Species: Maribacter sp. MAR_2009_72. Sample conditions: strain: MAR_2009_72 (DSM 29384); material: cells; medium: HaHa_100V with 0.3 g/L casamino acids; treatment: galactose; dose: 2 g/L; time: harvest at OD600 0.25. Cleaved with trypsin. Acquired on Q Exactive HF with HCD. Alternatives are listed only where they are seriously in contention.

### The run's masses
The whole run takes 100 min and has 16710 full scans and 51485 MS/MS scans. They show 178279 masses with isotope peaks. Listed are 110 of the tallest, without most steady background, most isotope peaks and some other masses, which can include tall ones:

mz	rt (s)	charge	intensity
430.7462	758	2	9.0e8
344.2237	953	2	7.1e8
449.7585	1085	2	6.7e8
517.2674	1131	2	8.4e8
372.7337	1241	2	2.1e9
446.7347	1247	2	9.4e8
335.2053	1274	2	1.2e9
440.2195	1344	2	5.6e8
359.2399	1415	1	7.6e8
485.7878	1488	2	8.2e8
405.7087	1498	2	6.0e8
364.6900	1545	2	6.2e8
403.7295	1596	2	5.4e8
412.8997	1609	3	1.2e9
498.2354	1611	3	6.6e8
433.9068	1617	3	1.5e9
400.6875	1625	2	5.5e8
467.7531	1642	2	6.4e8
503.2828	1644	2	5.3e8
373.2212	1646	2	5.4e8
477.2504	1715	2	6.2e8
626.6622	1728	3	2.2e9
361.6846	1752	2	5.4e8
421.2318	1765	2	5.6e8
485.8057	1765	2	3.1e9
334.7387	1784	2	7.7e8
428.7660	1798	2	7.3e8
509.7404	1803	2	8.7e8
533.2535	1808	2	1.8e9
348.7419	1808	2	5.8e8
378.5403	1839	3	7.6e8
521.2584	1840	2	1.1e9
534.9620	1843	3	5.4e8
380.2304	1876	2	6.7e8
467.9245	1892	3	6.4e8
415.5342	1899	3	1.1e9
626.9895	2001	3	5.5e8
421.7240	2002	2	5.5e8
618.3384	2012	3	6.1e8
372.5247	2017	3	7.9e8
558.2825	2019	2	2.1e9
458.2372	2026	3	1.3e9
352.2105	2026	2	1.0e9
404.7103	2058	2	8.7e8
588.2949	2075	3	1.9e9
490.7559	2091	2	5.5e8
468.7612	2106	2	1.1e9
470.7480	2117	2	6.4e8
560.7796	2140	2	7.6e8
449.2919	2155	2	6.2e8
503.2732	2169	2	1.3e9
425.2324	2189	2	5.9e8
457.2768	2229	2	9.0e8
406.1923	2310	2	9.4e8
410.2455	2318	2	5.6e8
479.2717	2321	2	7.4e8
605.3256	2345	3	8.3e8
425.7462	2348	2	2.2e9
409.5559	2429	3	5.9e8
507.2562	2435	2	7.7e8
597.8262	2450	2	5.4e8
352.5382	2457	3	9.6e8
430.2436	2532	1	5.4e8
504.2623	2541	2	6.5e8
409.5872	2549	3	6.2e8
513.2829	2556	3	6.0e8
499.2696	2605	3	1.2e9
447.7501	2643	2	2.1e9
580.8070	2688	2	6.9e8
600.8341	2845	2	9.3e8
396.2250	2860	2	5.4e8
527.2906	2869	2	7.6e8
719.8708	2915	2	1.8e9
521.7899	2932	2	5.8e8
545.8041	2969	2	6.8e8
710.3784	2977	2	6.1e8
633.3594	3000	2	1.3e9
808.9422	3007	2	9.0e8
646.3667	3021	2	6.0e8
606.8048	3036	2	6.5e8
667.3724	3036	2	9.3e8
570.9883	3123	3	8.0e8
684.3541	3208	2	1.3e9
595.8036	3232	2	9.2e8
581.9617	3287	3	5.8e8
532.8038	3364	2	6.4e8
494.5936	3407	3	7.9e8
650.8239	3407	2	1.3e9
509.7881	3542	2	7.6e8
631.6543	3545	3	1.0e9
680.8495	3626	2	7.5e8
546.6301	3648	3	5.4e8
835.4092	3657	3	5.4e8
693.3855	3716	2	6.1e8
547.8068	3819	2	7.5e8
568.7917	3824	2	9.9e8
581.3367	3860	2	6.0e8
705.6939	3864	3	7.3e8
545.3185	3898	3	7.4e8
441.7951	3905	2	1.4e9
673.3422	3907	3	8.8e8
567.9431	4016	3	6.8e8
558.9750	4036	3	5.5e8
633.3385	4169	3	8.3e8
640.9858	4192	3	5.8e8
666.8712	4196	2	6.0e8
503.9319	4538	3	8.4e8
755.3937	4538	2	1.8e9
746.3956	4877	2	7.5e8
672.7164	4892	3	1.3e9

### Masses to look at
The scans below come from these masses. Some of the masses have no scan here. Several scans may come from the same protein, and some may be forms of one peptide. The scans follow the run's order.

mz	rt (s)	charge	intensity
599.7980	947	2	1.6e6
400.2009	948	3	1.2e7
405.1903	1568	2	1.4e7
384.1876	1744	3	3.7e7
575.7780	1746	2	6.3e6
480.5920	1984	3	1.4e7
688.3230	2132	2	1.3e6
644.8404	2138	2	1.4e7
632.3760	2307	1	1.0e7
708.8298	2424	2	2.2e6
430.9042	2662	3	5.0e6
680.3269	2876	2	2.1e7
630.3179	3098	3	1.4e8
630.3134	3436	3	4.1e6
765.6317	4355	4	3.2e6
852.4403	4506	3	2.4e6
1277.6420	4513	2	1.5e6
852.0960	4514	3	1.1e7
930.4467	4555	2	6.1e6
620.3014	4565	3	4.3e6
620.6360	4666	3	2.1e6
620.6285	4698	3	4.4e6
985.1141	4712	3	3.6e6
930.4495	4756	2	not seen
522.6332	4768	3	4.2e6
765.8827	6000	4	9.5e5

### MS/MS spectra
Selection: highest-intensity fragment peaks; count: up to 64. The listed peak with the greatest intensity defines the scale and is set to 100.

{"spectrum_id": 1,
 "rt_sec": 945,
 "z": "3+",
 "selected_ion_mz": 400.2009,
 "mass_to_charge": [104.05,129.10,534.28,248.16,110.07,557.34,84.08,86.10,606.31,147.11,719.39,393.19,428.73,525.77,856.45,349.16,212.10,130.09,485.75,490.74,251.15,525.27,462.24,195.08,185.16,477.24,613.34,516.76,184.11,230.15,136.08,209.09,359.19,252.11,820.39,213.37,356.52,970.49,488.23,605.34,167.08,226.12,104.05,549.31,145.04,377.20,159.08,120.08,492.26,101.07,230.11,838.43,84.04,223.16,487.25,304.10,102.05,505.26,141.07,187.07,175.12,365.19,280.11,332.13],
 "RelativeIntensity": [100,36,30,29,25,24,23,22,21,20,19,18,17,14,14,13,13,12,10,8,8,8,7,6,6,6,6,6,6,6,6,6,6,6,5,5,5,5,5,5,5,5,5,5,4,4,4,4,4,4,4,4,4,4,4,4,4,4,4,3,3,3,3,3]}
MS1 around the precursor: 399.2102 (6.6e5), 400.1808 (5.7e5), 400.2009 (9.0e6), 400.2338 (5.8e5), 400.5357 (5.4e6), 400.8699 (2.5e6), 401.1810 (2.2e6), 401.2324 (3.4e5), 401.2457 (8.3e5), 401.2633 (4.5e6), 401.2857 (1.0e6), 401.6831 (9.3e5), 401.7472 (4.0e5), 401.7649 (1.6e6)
Top hit: MPNHLTQETK (99%)
Peak identities:
- 104.05: imm(M)
- 129.10: y1-H2O
- 534.28: y9++
- 248.16: y2
- 110.07: imm(H)
- 84.08: imm(K-NH3)
- 86.10: imm(L/I)
- 606.31: y5
- 147.11: y1
- 719.39: y6
- 428.73: y7++
- 525.77: y9-NH3++
- 856.45: y7
- 349.16: internal-PNH
- 212.10: internal-PN
- 130.09: y1-NH3
- 485.75: y8++
- 251.15: internal-HL
- 525.27: y9-H2O++
- 462.24: internal-PNHL
- 477.24: y8-NH3++
- 184.11: internal-PN-CO
- 230.15: y2-H2O
- 359.19: y3-H2O
- 252.11: internal-NH
- 356.52: y9+++
- 970.49: y8
- 488.23: y4-NH3
- 377.20: y3
- 101.07: imm(Q)
- 230.11: internal-TQ
- 84.04: imm(E-H2O)
- 223.16: internal-HL-CO
- 487.25: y4-H2O
- 102.05: imm(E)
- 505.26: y4
- 365.19: internal-NHL

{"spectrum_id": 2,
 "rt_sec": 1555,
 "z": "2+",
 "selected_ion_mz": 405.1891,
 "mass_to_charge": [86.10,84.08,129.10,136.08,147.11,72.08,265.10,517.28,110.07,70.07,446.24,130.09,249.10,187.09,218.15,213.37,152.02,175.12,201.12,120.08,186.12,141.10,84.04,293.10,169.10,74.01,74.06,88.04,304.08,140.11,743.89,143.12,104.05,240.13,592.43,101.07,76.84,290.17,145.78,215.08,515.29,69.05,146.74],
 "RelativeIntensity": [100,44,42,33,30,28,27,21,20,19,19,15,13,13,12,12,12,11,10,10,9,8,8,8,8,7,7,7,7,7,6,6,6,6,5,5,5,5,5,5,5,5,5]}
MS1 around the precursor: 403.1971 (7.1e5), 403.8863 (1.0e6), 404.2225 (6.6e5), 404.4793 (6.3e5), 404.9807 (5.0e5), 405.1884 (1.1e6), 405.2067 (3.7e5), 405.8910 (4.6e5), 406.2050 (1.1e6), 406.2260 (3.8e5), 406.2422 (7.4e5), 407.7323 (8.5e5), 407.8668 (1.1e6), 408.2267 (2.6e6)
Top hit: SLDEM[Oxidation]AK (35%)
Protein: AAA family ATPase (V1I91_08275, A0ABU7ITB2, Maribacter cobaltidurans), if the peptide is right
Peak identities:
- 86.10: imm(L/I)
- 84.08: imm(K-NH3)
- 129.10: y1-H2O
- 147.11: y1
- 130.09: y1-NH3
- 218.15: y2
- 201.12: b2
- 84.04: imm(E-H2O)
- 88.04: imm(D)
- 104.05: imm(M)

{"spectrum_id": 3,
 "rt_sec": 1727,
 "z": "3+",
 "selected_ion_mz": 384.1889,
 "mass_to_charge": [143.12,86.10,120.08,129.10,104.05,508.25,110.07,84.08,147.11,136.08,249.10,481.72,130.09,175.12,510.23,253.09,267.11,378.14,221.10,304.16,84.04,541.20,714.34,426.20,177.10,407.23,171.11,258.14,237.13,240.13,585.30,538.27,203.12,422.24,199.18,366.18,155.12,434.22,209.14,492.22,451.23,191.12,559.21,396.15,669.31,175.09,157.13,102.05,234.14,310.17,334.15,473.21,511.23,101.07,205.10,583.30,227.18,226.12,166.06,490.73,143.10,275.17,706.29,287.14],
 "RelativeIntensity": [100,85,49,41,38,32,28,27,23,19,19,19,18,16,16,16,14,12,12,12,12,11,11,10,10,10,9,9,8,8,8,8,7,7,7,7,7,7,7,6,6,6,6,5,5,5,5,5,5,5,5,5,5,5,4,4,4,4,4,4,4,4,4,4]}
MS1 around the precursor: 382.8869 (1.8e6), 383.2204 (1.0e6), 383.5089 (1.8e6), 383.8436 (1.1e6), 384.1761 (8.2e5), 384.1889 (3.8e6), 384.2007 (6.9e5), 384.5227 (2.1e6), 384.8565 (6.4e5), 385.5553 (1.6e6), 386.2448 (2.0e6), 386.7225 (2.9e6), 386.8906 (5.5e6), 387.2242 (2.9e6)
Top hit: GIEHEYFQK (99%)
Peak identities:
- 143.12: a2
- 86.10: imm(L/I)
- 120.08: imm(F)
- 129.10: y1-H2O
- 110.07: imm(H)
- 84.08: imm(K-NH3)
- 147.11: y1
- 136.08: imm(Y)
- 249.10: internal-EH-H2O
- 481.72: y7-H2O++
- 130.09: y1-NH3
- 267.11: internal-EH
- 378.14: internal-EHE-H2O
- 84.04: imm(E-H2O)
- 714.34: y5
- 426.20: y6++
- 171.11: b2
- 258.14: y2-NH3
- 585.30: y4
- 538.27: y8-H2O++
- 422.24: y3
- 559.21: internal-EHEY
- 396.15: internal-EHE
- 102.05: imm(E)
- 101.07: imm(Q)
- 490.73: y7++
- 275.17: y2

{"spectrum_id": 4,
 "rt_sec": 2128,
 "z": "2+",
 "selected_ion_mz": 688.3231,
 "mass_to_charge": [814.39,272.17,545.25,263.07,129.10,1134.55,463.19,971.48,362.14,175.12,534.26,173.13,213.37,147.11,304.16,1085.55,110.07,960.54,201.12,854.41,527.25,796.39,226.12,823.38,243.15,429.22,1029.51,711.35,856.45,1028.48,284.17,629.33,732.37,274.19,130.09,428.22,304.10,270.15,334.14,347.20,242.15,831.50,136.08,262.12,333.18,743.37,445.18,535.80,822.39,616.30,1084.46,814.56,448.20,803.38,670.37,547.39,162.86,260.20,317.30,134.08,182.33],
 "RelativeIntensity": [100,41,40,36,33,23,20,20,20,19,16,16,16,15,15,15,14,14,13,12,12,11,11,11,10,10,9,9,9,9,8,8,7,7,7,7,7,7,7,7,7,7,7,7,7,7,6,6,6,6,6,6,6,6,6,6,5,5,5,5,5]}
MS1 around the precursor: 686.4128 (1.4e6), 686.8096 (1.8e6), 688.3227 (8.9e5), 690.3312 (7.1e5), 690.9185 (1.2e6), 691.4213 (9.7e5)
Top hit: SLM[Oxidation]DVPTAPN[Deamidated]GEK (98%)
Peak identities:
- 814.39: y8
- 545.25: y5
- 129.10: y1-H2O
- 463.19: b4
- 362.14: internal-M[Oxidation]DV
- 173.13: a2
- 147.11: y1
- 201.12: b2
- 527.25: y5-H2O
- 796.39: y8-H2O
- 1028.48: y10
- 130.09: y1-NH3
- 270.15: internal-PTA
- 333.18: y3
- 445.18: b4-H2O
- 616.30: y6
- 448.20: y4

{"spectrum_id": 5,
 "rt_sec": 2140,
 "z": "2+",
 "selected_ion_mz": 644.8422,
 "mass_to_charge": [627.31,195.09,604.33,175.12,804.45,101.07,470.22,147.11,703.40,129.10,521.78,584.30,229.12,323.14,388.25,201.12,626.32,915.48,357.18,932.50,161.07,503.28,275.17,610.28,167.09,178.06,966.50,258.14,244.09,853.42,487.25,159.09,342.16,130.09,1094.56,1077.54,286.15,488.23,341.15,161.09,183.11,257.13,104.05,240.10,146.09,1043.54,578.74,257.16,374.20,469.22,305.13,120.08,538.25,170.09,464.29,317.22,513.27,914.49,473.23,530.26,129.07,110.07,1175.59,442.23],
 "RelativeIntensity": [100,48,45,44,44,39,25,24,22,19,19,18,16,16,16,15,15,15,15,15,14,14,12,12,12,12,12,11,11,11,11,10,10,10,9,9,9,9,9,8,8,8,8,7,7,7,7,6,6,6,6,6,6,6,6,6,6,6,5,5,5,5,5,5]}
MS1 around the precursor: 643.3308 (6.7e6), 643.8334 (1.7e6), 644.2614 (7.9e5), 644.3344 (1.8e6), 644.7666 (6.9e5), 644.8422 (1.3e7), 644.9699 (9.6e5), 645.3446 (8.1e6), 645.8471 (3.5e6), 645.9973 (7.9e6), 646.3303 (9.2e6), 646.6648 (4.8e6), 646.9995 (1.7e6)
Top hit: LDQQTVTDLQK (99%)
Peak identities:
- 604.33: y5
- 804.45: y7
- 101.07: imm(Q)
- 147.11: y1
- 703.40: y6
- 129.10: y1-H2O
- 521.78: y9-H2O++
- 229.12: b2
- 388.25: y3
- 201.12: a2
- 915.48: y8-NH3
- 357.18: b3
- 932.50: y8
- 503.28: y4
- 275.17: y2
- 258.14: y2-NH3
- 130.09: y1-NH3
- 1043.54: y9-NH3
- 257.16: y2-H2O
- 914.49: y8-H2O
- 1175.59: y10
Probable co-eluting peptide: GHQLSNGMFGIK, 2+, precursor 644.83. Ions: b2 195.09, y3 317.22, b3 323.14, y4 464.29, y8 853.42, y9 966.50, y10 1094.56

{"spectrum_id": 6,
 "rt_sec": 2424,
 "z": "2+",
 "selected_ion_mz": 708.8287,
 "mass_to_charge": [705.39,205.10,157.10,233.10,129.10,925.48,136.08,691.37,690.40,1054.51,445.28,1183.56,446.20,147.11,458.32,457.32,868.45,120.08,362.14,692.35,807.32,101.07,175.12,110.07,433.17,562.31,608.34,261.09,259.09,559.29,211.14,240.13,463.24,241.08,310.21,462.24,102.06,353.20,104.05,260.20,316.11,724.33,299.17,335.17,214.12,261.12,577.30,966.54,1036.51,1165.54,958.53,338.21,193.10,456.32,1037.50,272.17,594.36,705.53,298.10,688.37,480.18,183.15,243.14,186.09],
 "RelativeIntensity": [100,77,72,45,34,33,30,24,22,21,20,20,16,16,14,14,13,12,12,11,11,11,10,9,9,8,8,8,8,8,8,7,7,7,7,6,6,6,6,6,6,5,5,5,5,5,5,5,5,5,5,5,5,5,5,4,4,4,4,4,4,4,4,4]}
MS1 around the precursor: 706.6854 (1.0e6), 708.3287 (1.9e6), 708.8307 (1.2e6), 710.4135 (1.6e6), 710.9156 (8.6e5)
Top hit: TMEEGYPYGQLK at M+1 (99%)
Peak identities:
- 705.39: y6
- 205.10: a2
- 233.10: b2
- 129.10: y1-H2O
- 925.48: y8
- 136.08: imm(Y)
- 1054.51: y9
- 445.28: y4
- 1183.56: y10
- 446.20: internal-PYGQ
- 147.11: y1
- 868.45: y7
- 362.14: b3
- 101.07: imm(Q)
- 608.34: y5
- 261.09: internal-ME
- 259.09: internal-EE
- 559.29: internal-PYGQL
- 463.24: y8++
- 241.08: internal-EE-H2O
- 102.06: imm(E)
- 353.20: y6++
- 104.05: imm(M)
- 260.20: y2
- 316.11: internal-EEG
- 299.17: internal-GQL
- 261.12: internal-YP
- 1036.51: y9-H2O
- 1165.54: y10-H2O
- 1037.50: y9-NH3
- 298.10: internal-EEG-H2O
- 688.37: y6-NH3
- 186.09: internal-GQ

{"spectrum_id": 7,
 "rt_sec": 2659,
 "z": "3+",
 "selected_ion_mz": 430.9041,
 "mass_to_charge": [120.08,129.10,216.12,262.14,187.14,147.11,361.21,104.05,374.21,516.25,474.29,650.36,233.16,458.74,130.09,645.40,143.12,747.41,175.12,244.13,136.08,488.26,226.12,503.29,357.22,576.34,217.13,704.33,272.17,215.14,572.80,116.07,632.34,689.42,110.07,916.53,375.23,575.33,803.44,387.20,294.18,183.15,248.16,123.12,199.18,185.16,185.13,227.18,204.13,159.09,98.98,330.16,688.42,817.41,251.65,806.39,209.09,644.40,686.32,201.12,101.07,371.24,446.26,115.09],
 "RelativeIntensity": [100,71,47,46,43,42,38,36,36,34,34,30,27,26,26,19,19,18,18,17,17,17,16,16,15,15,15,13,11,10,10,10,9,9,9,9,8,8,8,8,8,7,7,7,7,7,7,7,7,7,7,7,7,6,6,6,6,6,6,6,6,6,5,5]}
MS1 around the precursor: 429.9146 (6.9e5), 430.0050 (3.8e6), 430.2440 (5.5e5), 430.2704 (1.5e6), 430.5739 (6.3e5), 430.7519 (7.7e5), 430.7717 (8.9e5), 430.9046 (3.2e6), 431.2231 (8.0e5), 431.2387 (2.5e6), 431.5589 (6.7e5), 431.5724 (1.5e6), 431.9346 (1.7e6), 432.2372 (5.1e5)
Top hit: MDKIDTLIVDK (99%)
Peak identities:
- 129.10: y1-H2O
- 262.14: y2
- 147.11: y1
- 361.21: y3
- 104.05: imm(M)
- 474.29: y4
- 130.09: y1-NH3
- 244.13: y2-H2O
- 704.33: b6
- 572.80: b10++
- 916.53: y8
- 803.44: y7
- 330.16: internal-IDT
- 688.42: y6
- 817.41: b7
- 686.32: b6-H2O

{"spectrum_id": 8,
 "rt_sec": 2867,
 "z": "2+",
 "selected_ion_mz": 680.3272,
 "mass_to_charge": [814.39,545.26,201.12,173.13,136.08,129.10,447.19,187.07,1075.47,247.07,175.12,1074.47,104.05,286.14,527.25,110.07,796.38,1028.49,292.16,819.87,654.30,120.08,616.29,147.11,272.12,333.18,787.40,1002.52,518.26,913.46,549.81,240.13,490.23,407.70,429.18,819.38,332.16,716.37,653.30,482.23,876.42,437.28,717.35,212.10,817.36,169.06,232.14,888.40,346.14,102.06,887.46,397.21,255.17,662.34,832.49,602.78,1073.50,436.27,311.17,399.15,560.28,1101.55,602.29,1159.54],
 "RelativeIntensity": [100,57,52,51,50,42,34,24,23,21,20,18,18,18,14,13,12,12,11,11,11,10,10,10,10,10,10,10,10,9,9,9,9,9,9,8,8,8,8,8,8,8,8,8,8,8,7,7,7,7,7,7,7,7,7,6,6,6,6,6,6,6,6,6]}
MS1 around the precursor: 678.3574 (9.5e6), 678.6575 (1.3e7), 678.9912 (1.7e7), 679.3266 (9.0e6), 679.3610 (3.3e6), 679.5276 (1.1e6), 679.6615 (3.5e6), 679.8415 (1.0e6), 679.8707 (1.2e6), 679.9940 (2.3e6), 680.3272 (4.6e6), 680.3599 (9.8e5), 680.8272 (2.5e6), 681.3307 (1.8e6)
Against scan 4, this peptide measures about 15.99 Da lighter. Recurring here: scan 4's b2, y1, y3, y5, y6, y8 and y10. Moved by the same mass: that scan's b4 to 447.19.
Top hit: SLMDVPTAPN[Deamidated]GEK (98%)
Peak identities:
- 814.39: y8
- 545.26: y5
- 201.12: b2
- 173.13: a2
- 129.10: y1-H2O
- 447.19: b4
- 187.07: internal-GE
- 247.07: internal-MD
- 104.05: imm(M)
- 527.25: y5-H2O
- 796.38: y8-H2O
- 1028.49: y10
- 616.29: y6
- 147.11: y1
- 333.18: y3
- 913.46: y9
- 407.70: y8++
- 429.18: b4-H2O
- 332.16: b3
- 482.23: internal-PTAPN[Deamidated]
- 717.35: y7
- 169.06: internal-GE-H2O
- 346.14: internal-MDV
- 102.06: imm(E)
- 399.15: internal-PN[Deamidated]GE
- 1159.54: y11

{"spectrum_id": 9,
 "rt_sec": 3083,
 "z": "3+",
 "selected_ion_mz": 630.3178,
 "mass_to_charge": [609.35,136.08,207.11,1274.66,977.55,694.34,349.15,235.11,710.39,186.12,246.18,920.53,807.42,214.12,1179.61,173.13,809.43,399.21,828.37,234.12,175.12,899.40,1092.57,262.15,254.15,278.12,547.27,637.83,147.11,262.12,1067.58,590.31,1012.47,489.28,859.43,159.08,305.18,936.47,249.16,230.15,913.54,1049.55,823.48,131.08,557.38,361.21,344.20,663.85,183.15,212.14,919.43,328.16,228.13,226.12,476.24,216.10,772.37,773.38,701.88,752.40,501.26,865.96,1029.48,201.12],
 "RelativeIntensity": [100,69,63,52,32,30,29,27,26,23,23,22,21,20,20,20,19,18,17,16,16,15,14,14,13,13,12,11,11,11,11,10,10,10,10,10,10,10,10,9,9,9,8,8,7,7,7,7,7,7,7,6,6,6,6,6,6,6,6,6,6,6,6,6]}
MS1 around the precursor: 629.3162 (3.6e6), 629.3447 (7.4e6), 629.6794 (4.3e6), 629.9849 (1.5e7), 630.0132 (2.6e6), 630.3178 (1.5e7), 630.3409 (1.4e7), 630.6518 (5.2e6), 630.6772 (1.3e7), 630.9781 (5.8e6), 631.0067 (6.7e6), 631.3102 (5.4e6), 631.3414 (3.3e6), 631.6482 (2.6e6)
Top hit: AYNVDFSDGPLTPLHSR (90%)
Peak identities:
- 609.35: y5
- 136.08: imm(Y)
- 207.11: a2
- 977.55: y9
- 349.15: b3
- 235.11: b2
- 710.39: y6
- 186.12: internal-NV-CO
- 920.53: y8
- 214.12: internal-NV
- 1179.61: y11
- 399.21: y3
- 175.12: y1
- 1092.57: y10
- 262.15: y2
- 278.12: internal-YN
- 590.31: y11++
- 489.28: y9++
- 305.18: y5++
- 823.48: y7
- 663.85: y12++
Probable co-eluting peptide: ASINTKPQLEIFADDVK, 3+, precursor 630.34. Ions: y1 147.11, b2 159.08, y2 246.18, y3 361.21, y4 476.24, y5 547.27, y6 694.34, y7 807.42, y8 936.47, y9 1049.55, y11 1274.66

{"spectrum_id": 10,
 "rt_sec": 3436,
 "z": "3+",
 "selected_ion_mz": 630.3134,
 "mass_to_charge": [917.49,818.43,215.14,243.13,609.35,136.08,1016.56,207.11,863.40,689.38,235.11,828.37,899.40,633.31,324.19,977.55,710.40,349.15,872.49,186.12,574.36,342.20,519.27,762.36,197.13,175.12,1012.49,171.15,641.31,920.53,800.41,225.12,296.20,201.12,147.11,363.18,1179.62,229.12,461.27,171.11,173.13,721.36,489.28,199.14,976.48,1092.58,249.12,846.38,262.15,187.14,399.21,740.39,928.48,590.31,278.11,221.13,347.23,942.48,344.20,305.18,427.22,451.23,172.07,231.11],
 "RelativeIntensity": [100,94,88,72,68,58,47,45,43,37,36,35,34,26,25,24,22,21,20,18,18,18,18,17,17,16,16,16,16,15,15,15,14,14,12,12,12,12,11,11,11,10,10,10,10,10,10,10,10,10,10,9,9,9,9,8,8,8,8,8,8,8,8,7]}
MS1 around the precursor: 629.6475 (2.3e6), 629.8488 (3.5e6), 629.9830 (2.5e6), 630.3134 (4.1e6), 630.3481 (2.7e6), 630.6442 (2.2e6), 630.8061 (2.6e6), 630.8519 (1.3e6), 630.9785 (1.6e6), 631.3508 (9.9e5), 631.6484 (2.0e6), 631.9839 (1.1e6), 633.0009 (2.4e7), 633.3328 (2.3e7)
The same precursor as scan 9, but 6 min later. Recurring here: that scan's y5++, y6, y8, y9, y9++, y10, y11 and y11++.
Top hit: AYNVDFSDGPLTPLHSR (99%)
Peak identities:
- 609.35: y5
- 136.08: imm(Y)
- 207.11: a2
- 235.11: b2
- 977.55: y9
- 710.40: y6
- 349.15: b3
- 175.12: y1
- 920.53: y8
- 1179.62: y11
- 721.36: y13++
- 489.28: y9++
- 1092.58: y10
- 262.15: y2
- 399.21: y3
- 590.31: y11++
- 305.18: y5++
Probable co-eluting peptide: ELVVEDLNSLK, 2+, precursor 629.85. Ions: y1 147.11, b2 243.13, b3 342.20, y3 347.23, y5 574.36, y6 689.38, y7 818.43, y8 917.49, y9 1016.56

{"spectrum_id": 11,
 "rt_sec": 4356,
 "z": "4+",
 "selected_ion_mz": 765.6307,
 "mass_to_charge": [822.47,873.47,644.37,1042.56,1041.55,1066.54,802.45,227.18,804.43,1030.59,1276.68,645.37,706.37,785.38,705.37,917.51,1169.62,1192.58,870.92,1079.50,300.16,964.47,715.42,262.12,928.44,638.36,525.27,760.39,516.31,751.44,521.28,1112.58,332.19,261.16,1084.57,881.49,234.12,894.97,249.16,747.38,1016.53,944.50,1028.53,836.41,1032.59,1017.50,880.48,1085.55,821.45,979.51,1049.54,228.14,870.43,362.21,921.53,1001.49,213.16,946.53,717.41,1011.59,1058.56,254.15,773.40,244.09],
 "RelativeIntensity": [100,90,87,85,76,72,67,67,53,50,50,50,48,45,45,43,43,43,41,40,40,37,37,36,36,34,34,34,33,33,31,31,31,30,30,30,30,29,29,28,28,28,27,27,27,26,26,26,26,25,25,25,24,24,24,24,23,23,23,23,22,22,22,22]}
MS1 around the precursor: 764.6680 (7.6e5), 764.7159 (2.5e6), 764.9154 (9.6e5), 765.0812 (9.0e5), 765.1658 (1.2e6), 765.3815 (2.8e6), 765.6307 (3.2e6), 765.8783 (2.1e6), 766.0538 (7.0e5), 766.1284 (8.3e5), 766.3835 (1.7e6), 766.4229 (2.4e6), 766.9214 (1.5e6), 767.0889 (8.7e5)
Top hit: EGLFN[Deamidated]DVDIALHWHPGAQNAASAGAALANK (75%) or EGLFNDVDIALHWHPGAQNAASAGAALANK at M+1 (10%)
Peak identities for the first candidate:
- 873.47: y10
- 644.37: y7
- 802.45: y9
- 706.37: y16++
- 300.16: b3
- 715.42: y8
- 928.44: b17-H2O++
- 516.31: y5
- 332.19: y3
- 261.16: y2
- 944.50: y11
- 1028.53: y21++
- 1001.49: b18++
- 1058.56: y12

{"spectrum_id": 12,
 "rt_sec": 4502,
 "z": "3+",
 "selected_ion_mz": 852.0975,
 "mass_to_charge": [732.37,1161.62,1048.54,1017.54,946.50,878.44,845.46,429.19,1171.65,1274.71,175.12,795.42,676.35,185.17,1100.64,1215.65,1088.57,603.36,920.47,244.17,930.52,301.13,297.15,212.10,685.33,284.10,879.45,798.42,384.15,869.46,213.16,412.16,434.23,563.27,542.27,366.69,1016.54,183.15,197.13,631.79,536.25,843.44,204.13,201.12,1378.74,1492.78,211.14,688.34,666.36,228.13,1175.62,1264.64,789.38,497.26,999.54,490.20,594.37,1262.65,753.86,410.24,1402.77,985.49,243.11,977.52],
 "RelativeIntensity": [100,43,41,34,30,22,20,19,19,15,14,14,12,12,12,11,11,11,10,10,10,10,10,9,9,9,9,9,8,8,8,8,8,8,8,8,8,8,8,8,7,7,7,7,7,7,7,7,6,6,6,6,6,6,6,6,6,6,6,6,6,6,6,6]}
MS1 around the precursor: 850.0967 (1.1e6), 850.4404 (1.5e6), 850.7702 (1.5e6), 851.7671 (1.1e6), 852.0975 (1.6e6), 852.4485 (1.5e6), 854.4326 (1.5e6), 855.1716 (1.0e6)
Top hit: GMSPAQLLAFSTSSSAATLPVTMER at M+1 (99%)
Protein: Na+/H+-dicarboxylate symporter (SAMN05192545_1236, A0ABY0UAJ6, Maribacter dokdonensis)
Peak identities:
- 732.37: y6
- 1017.54: y9
- 946.50: y8
- 878.44: y17++
- 845.46: y7
- 175.12: y1
- 1088.57: y10
- 297.15: internal-PAQ
- 685.33: b7
- 798.42: b8
- 869.46: b9
- 366.69: y6++
- 1016.54: b10
- 536.25: y4
- 1175.62: y11
- 999.54: y9-H2O
- 594.37: internal-PAQLLA
- 1262.65: y12
- 410.24: internal-PAQL

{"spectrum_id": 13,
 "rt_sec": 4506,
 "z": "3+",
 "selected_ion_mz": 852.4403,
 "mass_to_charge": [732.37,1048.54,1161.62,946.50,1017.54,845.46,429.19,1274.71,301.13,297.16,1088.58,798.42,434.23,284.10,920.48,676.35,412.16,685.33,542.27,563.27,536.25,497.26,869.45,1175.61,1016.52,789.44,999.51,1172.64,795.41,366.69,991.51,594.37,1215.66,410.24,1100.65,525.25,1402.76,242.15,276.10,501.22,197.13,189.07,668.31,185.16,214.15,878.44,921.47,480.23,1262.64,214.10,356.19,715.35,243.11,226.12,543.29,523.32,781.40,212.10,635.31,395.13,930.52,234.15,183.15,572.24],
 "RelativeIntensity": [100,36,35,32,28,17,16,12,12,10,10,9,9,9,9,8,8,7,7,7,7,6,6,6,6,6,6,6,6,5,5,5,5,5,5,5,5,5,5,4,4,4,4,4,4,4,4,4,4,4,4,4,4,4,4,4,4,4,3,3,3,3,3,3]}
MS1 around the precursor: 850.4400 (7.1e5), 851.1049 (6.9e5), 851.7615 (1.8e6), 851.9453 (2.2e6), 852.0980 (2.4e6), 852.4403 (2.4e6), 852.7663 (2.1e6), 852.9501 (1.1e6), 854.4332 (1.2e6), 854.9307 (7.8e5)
Top hit: GMSPAQLLAFSTSSSAATLPVTMER at M+2 (90%)
Protein: Na+/H+-dicarboxylate symporter (SAMN05192545_1236, A0ABY0UAJ6, Maribacter dokdonensis)
Peak identities:
- 732.37: y6
- 946.50: y8
- 1017.54: y9
- 845.46: y7
- 297.16: internal-PAQ
- 1088.58: y10
- 798.42: b8
- 685.33: b7
- 536.25: y4
- 869.45: b9
- 1175.61: y11
- 1016.52: b10
- 366.69: y6++
- 991.51: y19++
- 410.24: internal-PAQL
- 242.15: internal-QL
- 276.10: b3
- 197.13: internal-PV
- 189.07: b2
- 668.31: b7-NH3
- 214.15: internal-QL-CO
- 878.44: y17++
- 1262.64: y12
- 715.35: y6-NH3
- 523.32: internal-PAQLL
- 781.40: b8-NH3
- 635.31: y5
- 572.24: b6

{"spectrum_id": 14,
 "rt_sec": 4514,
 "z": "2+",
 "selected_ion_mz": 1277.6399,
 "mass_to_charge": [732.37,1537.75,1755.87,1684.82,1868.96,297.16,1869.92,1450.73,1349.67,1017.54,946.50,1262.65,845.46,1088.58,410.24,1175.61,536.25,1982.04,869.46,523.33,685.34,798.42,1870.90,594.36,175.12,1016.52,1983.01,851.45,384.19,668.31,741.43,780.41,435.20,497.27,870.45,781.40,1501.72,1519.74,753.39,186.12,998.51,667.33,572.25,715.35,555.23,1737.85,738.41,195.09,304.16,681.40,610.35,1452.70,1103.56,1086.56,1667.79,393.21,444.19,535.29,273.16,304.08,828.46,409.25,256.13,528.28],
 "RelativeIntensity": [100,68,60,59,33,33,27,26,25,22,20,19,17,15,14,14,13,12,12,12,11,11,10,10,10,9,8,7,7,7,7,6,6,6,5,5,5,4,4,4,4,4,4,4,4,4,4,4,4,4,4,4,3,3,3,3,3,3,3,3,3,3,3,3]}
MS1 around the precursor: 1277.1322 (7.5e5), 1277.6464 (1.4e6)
Top hit: GMSPAQLLAFSTSSSAATLPVTMER at M+1 (99%)
Protein: Na+/H+-dicarboxylate symporter (SAMN05192545_1236, A0ABY0UAJ6, Maribacter dokdonensis)
Peak identities:
- 732.37: y6
- 1537.75: y15
- 1755.87: y17
- 1684.82: y16
- 1868.96: y18
- 297.16: internal-PAQ
- 1450.73: y14
- 1349.67: y13
- 1017.54: y9
- 946.50: y8
- 1262.65: y12
- 845.46: y7
- 1088.58: y10
- 410.24: internal-PAQL
- 1175.61: y11
- 536.25: y4
- 1982.04: y19
- 869.46: b9
- 523.33: internal-PAQLL
- 685.34: b7
- 798.42: b8
- 594.36: internal-PAQLLA
- 175.12: y1
- 1016.52: b10
- 851.45: b9-H2O
- 384.19: internal-SPAQ
- 668.31: b7-NH3
- 780.41: b8-H2O
- 435.20: y3
- 781.40: b8-NH3
- 1519.74: y15-H2O
- 998.51: b10-H2O
- 667.33: b7-H2O
- 572.25: b6
- 715.35: y6-NH3
- 555.23: b6-NH3
- 1737.85: y17-H2O
- 304.16: y2
- 1103.56: b11
- 1667.79: y16-NH3
- 444.19: b5
- 256.13: internal-SPA

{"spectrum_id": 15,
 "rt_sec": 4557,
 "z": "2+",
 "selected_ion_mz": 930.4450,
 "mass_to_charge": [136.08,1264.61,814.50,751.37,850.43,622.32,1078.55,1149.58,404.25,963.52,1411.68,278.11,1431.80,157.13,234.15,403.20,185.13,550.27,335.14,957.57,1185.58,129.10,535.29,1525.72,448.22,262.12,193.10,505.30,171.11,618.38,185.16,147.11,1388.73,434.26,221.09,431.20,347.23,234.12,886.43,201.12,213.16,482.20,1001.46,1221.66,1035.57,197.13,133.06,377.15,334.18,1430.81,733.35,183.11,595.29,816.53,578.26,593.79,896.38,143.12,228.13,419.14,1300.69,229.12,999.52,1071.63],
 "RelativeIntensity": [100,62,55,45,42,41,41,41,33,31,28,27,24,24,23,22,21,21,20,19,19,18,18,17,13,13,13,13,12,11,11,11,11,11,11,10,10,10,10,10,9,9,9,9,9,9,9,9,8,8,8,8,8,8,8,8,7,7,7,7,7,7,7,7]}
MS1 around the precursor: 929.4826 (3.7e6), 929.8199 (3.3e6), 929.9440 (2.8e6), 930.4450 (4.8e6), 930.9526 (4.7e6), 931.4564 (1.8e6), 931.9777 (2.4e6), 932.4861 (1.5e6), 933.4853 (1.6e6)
Top hit: IGYNFDADLVESMGLSK at M+1 (99%)
Peak identities:
- 136.08: imm(Y)
- 1264.61: y12
- 751.37: y7
- 850.43: y8
- 622.32: y6
- 1078.55: y10
- 1149.58: y11
- 404.25: y4
- 963.52: y9
- 1411.68: y13
- 278.11: internal-YN
- 234.15: y2
- 335.14: internal-GYN
- 129.10: y1-H2O
- 535.29: y5
- 1525.72: y14
- 448.22: b4
- 262.12: internal-NF
- 193.10: internal-GY-CO
- 171.11: b2
- 185.16: internal-LV-CO
- 147.11: y1
- 221.09: internal-GY
- 431.20: b4-NH3
- 347.23: y3
- 234.12: internal-NF-CO
- 201.12: internal-LS
- 213.16: internal-LV
- 482.20: internal-GYNF
- 377.15: internal-NFD
- 334.18: b3
- 733.35: y7-H2O
- 183.11: internal-LS-H2O
- 595.29: b5
- 578.26: b5-NH3
- 896.38: b8
- 143.12: a2
- 229.12: internal-DL

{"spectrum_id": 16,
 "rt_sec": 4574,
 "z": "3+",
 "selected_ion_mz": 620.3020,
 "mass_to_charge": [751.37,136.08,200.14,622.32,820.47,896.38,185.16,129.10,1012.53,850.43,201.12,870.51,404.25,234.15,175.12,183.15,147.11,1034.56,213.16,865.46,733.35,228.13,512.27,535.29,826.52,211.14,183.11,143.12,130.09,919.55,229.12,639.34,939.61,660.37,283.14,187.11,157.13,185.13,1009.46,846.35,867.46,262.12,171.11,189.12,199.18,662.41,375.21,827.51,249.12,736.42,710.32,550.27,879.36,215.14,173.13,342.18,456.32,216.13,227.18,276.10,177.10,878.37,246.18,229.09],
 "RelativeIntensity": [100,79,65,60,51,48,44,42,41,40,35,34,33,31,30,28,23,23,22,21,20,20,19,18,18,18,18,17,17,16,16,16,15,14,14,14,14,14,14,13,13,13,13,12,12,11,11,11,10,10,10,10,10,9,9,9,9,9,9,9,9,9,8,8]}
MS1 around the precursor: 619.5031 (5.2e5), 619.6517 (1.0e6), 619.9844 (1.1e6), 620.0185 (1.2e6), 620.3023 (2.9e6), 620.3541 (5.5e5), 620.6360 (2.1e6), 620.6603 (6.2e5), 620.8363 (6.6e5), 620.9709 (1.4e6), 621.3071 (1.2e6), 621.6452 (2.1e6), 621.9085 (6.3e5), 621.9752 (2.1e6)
Top hit: IGYNFDADLVESMGLSK (99%)
Peak identities:
- 751.37: y7
- 136.08: imm(Y)
- 622.32: y6
- 896.38: b8
- 129.10: y1-H2O
- 850.43: y8
- 404.25: y4
- 234.15: y2
- 147.11: y1
- 733.35: y7-H2O
- 535.29: y5
- 143.12: a2
- 130.09: y1-NH3
- 1009.46: b9
- 171.11: b2
- 710.32: b6
- 879.36: b8-NH3
- 216.13: y2-H2O
- 276.10: internal-SMG
- 878.37: b8-H2O

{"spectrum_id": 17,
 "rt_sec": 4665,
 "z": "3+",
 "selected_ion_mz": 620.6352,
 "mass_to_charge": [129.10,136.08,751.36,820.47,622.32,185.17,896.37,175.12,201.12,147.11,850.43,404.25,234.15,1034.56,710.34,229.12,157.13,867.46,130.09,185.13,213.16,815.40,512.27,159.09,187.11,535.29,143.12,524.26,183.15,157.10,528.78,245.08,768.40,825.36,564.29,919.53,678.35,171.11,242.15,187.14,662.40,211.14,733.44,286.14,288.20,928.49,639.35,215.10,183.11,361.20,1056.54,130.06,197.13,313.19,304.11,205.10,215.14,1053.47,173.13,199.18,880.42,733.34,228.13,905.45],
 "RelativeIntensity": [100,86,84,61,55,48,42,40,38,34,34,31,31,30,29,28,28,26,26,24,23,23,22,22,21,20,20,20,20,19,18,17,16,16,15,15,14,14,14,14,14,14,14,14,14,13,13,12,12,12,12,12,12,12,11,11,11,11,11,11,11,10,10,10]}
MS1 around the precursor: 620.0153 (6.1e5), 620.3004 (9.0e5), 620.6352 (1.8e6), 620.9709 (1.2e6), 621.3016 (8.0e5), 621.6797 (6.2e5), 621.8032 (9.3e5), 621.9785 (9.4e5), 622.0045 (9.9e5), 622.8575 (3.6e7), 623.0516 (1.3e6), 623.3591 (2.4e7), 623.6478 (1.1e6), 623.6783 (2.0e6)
Top hit: IGYNFDADLVESMGLSK at M+1 (99%)
Peak identities:
- 129.10: y1-H2O
- 136.08: imm(Y)
- 751.36: y7
- 622.32: y6
- 896.37: b8
- 147.11: y1
- 850.43: y8
- 404.25: y4
- 234.15: y2
- 130.09: y1-NH3
- 535.29: y5
- 143.12: a2
- 171.11: b2
- 733.34: y7-H2O

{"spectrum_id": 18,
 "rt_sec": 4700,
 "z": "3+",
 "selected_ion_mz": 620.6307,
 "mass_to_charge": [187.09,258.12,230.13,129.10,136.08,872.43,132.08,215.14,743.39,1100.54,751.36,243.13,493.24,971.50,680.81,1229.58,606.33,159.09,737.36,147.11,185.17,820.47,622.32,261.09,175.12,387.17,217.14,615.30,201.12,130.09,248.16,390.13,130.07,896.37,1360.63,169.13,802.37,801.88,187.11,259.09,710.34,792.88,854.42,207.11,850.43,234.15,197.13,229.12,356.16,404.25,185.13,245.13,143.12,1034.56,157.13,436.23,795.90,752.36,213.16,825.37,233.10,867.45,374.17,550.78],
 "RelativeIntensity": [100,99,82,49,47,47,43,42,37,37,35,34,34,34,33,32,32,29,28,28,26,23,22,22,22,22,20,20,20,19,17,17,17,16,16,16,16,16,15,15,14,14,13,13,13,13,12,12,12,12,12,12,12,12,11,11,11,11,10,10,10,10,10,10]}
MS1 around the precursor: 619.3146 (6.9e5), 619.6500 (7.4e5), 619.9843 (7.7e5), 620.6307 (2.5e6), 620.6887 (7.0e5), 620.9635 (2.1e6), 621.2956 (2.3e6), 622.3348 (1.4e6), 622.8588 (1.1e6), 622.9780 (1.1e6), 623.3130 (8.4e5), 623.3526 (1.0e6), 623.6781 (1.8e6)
Top hit: AWELMEEVEHLGGMTK (90%)
Peak identities:
- 258.12: b2
- 230.13: a2
- 129.10: y1-H2O
- 872.43: y8
- 215.14: internal-EL-CO
- 743.39: y7
- 1100.54: y10
- 243.13: internal-EL
- 493.24: y5
- 971.50: y9
- 680.81: y12++
- 1229.58: y11
- 606.33: y6
- 159.09: imm(W)
- 737.36: y13++
- 147.11: y1
- 261.09: internal-ME
- 387.17: b3
- 217.14: internal-LM-CO
- 615.30: y11++
- 201.12: internal-EV-CO
- 130.09: y1-NH3
- 248.16: y2
- 390.13: internal-MEE
- 1360.63: y12
- 801.88: y14++
- 259.09: internal-EE
- 792.88: y14-H2O++
- 854.42: y8-H2O
- 229.12: internal-EV
- 356.16: internal-ELM-H2O
- 245.13: internal-LM
- 436.23: y4
- 233.10: internal-MT
- 374.17: internal-ELM
- 550.78: y10++

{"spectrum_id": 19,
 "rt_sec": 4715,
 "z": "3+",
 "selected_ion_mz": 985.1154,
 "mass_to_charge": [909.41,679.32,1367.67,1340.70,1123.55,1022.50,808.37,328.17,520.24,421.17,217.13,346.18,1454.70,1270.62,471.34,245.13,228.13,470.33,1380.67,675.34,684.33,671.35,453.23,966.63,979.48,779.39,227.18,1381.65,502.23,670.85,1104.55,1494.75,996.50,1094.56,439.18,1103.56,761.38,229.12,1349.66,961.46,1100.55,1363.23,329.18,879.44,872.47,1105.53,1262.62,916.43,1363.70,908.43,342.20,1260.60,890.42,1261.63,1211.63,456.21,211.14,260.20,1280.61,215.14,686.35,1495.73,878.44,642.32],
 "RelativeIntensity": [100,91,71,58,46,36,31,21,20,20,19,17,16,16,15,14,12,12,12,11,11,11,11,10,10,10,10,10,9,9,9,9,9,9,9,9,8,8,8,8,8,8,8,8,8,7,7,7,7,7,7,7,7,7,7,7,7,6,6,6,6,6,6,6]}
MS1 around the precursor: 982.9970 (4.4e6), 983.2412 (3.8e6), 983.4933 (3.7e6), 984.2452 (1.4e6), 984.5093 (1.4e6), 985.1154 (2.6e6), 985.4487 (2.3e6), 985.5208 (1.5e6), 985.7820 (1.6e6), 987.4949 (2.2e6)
Top hit: SSYTVQLEAMDSDASPFTITEPEFMR at M+1 (99%)
Peak identities:
- 909.41: y7
- 679.32: y5
- 1367.67: y11
- 1123.55: y9
- 1022.50: y8
- 808.37: y6
- 328.17: internal-PFT-H2O
- 520.24: b5-H2O
- 421.17: b4-H2O
- 217.13: internal-PF-CO
- 346.18: internal-PFT
- 1454.70: y12
- 1270.62: y10
- 245.13: internal-PF
- 228.13: internal-VQ
- 675.34: y11-H2O++
- 684.33: y11++
- 453.23: y3
- 979.48: b9
- 779.39: b7
- 439.18: b4
- 761.38: b7-H2O
- 1349.66: y11-H2O
- 961.46: b9-H2O
- 329.18: internal-TVQ
- 1105.53: y9-H2O
- 908.43: b8
- 890.42: b8-H2O
- 215.14: internal-TI

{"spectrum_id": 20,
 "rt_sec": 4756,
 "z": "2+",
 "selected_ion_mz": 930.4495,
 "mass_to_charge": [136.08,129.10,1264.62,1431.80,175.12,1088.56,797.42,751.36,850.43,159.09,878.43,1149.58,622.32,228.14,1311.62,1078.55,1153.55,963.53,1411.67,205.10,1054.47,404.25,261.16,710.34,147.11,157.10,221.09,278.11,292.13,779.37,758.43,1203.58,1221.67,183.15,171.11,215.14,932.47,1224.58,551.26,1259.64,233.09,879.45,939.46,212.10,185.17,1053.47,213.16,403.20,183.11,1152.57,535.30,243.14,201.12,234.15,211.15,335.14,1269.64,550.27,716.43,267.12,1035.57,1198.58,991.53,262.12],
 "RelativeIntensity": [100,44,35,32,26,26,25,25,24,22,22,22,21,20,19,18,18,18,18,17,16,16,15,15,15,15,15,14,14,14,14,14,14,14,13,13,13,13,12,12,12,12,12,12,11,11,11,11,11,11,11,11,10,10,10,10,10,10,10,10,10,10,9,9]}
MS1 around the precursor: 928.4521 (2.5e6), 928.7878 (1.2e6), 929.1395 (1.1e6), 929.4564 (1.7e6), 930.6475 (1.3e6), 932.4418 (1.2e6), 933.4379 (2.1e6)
Top hit: IGYNFDADLVESMGLSK at M+1 (98%)
Peak identities:
- 136.08: imm(Y)
- 129.10: y1-H2O
- 1264.62: y12
- 751.36: y7
- 850.43: y8
- 1149.58: y11
- 622.32: y6
- 1078.55: y10
- 963.53: y9
- 1411.67: y13
- 404.25: y4
- 147.11: y1
- 171.11: b2
- 535.30: y5
- 234.15: y2

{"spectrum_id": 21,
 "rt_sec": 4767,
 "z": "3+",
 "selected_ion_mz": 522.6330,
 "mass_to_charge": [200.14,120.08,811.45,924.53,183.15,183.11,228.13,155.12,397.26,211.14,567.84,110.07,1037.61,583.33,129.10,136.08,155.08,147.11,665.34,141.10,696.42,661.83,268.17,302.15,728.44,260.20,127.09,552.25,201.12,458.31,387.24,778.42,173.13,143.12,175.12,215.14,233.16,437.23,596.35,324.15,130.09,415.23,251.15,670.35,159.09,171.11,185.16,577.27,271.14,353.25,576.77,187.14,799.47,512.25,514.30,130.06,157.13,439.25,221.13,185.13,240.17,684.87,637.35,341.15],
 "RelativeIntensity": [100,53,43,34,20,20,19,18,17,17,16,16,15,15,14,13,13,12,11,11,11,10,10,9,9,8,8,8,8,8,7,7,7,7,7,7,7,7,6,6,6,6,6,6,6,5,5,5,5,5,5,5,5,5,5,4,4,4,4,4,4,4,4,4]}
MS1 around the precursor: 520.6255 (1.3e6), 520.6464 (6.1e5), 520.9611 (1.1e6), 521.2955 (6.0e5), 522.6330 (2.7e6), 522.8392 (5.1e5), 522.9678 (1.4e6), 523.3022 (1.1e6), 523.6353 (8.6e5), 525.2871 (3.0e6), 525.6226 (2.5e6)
Top hit: NIFGPLIDLWHLK (99%)
Peak identities:
- 200.14: a2
- 120.08: imm(F)
- 811.45: y6
- 924.53: y7
- 183.15: internal-PL-CO
- 228.13: b2
- 397.26: y3
- 211.14: internal-PL
- 567.84: y9++
- 110.07: imm(H)
- 1037.61: y8
- 583.33: y4
- 129.10: y1-H2O
- 155.08: internal-GP
- 147.11: y1
- 696.42: y5
- 268.17: internal-GPL
- 302.15: internal-FGP
- 260.20: y2
- 127.09: internal-GP-CO
- 552.25: internal-DLWH
- 437.23: internal-LWH
- 596.35: y10++
- 324.15: internal-WH
- 130.09: y1-NH3
- 415.23: internal-IFGP
- 251.15: internal-HL
- 159.09: imm(W)
- 512.25: b5-NH3
- 439.25: internal-PLID

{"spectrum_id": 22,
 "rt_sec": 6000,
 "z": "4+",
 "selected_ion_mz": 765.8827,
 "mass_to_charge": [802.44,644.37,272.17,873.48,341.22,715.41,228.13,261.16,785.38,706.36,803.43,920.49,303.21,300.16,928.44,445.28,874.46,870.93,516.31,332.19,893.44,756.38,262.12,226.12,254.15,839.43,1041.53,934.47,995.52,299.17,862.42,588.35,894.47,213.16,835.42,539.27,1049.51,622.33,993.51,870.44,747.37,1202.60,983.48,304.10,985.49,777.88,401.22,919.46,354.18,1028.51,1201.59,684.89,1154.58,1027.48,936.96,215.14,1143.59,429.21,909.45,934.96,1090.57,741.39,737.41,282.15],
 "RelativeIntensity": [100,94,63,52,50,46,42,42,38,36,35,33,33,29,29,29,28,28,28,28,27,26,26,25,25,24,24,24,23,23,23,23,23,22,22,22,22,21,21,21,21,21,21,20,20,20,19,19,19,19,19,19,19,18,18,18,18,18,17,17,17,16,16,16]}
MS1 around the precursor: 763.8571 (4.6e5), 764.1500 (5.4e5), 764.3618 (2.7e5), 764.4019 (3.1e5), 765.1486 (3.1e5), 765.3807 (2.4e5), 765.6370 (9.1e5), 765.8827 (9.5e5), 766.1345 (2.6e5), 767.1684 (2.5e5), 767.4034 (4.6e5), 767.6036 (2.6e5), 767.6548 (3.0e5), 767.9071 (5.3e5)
Top hit: EGLFNDVDIALHWHPGAQNAASAGAALANK at M+2 (75%) or EGLFN[Deamidated]DVDIALHWHPGAQNAASAGAALANK at M+1 (15%)
Peak identities for the first candidate:
- 802.44: y9
- 644.37: y7
- 873.48: y10
- 715.41: y8
- 261.16: y2
- 706.36: y16++
- 300.16: b3
- 928.44: b17-NH3++
- 445.28: y4
- 516.31: y5
- 332.19: y3
- 226.12: internal-PGA
- 1041.53: y12-NH3
- 299.17: internal-LAN
- 1049.51: b19-NH3++
- 354.18: internal-PGAQ
- 1028.51: y21++
- 936.96: b17++
- 429.21: b4-H2O
- 282.15: b3-H2O

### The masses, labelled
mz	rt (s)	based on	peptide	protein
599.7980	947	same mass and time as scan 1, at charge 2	MPNHLTQETK	-
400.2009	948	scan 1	MPNHLTQETK	-
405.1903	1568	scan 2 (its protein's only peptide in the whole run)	SLDEM[Oxidation]AK (only a guess)	AAA family ATPase (A0ABU7ITB2), if the peptide is right (rests on one peptide)
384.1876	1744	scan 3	GIEHEYFQK	-
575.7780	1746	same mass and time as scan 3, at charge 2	GIEHEYFQK	-
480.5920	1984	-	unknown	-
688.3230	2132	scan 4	SLM[Oxidation]DVPTAPN[Deamidated]GEK	-
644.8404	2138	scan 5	LDQQTVTDLQK	-
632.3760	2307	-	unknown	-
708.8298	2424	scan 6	TMEEGYPYGQLK at M+1	-
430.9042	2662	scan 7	MDKIDTLIVDK	-
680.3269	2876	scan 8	SLMDVPTAPN[Deamidated]GEK	-
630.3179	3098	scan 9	AYNVDFSDGPLTPLHSR	-
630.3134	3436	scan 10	AYNVDFSDGPLTPLHSR	-
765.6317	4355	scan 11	EGLFN[Deamidated]DVDIALHWHPGAQNAASAGAALANK (uncertain)	-
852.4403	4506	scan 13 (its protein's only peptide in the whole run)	GMSPAQLLAFSTSSSAATLPVTMER at M+2	Na+/H+-dicarboxylate symporter (A0ABY0UAJ6) (rests on one peptide)
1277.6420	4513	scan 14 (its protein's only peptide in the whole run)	GMSPAQLLAFSTSSSAATLPVTMER at M+1	Na+/H+-dicarboxylate symporter (A0ABY0UAJ6) (rests on one peptide)
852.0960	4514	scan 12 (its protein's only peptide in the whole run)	GMSPAQLLAFSTSSSAATLPVTMER at M+1	Na+/H+-dicarboxylate symporter (A0ABY0UAJ6) (rests on one peptide)
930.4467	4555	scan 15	IGYNFDADLVESMGLSK at M+1	-
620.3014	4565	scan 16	IGYNFDADLVESMGLSK	-
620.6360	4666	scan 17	IGYNFDADLVESMGLSK at M+1	-
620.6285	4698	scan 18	AWELMEEVEHLGGMTK	-
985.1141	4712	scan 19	SSYTVQLEAMDSDASPFTITEPEFMR at M+1	-
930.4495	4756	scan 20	IGYNFDADLVESMGLSK at M+1	-
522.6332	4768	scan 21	NIFGPLIDLWHLK	-
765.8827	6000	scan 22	EGLFNDVDIALHWHPGAQNAASAGAALANK at M+2 (uncertain)	-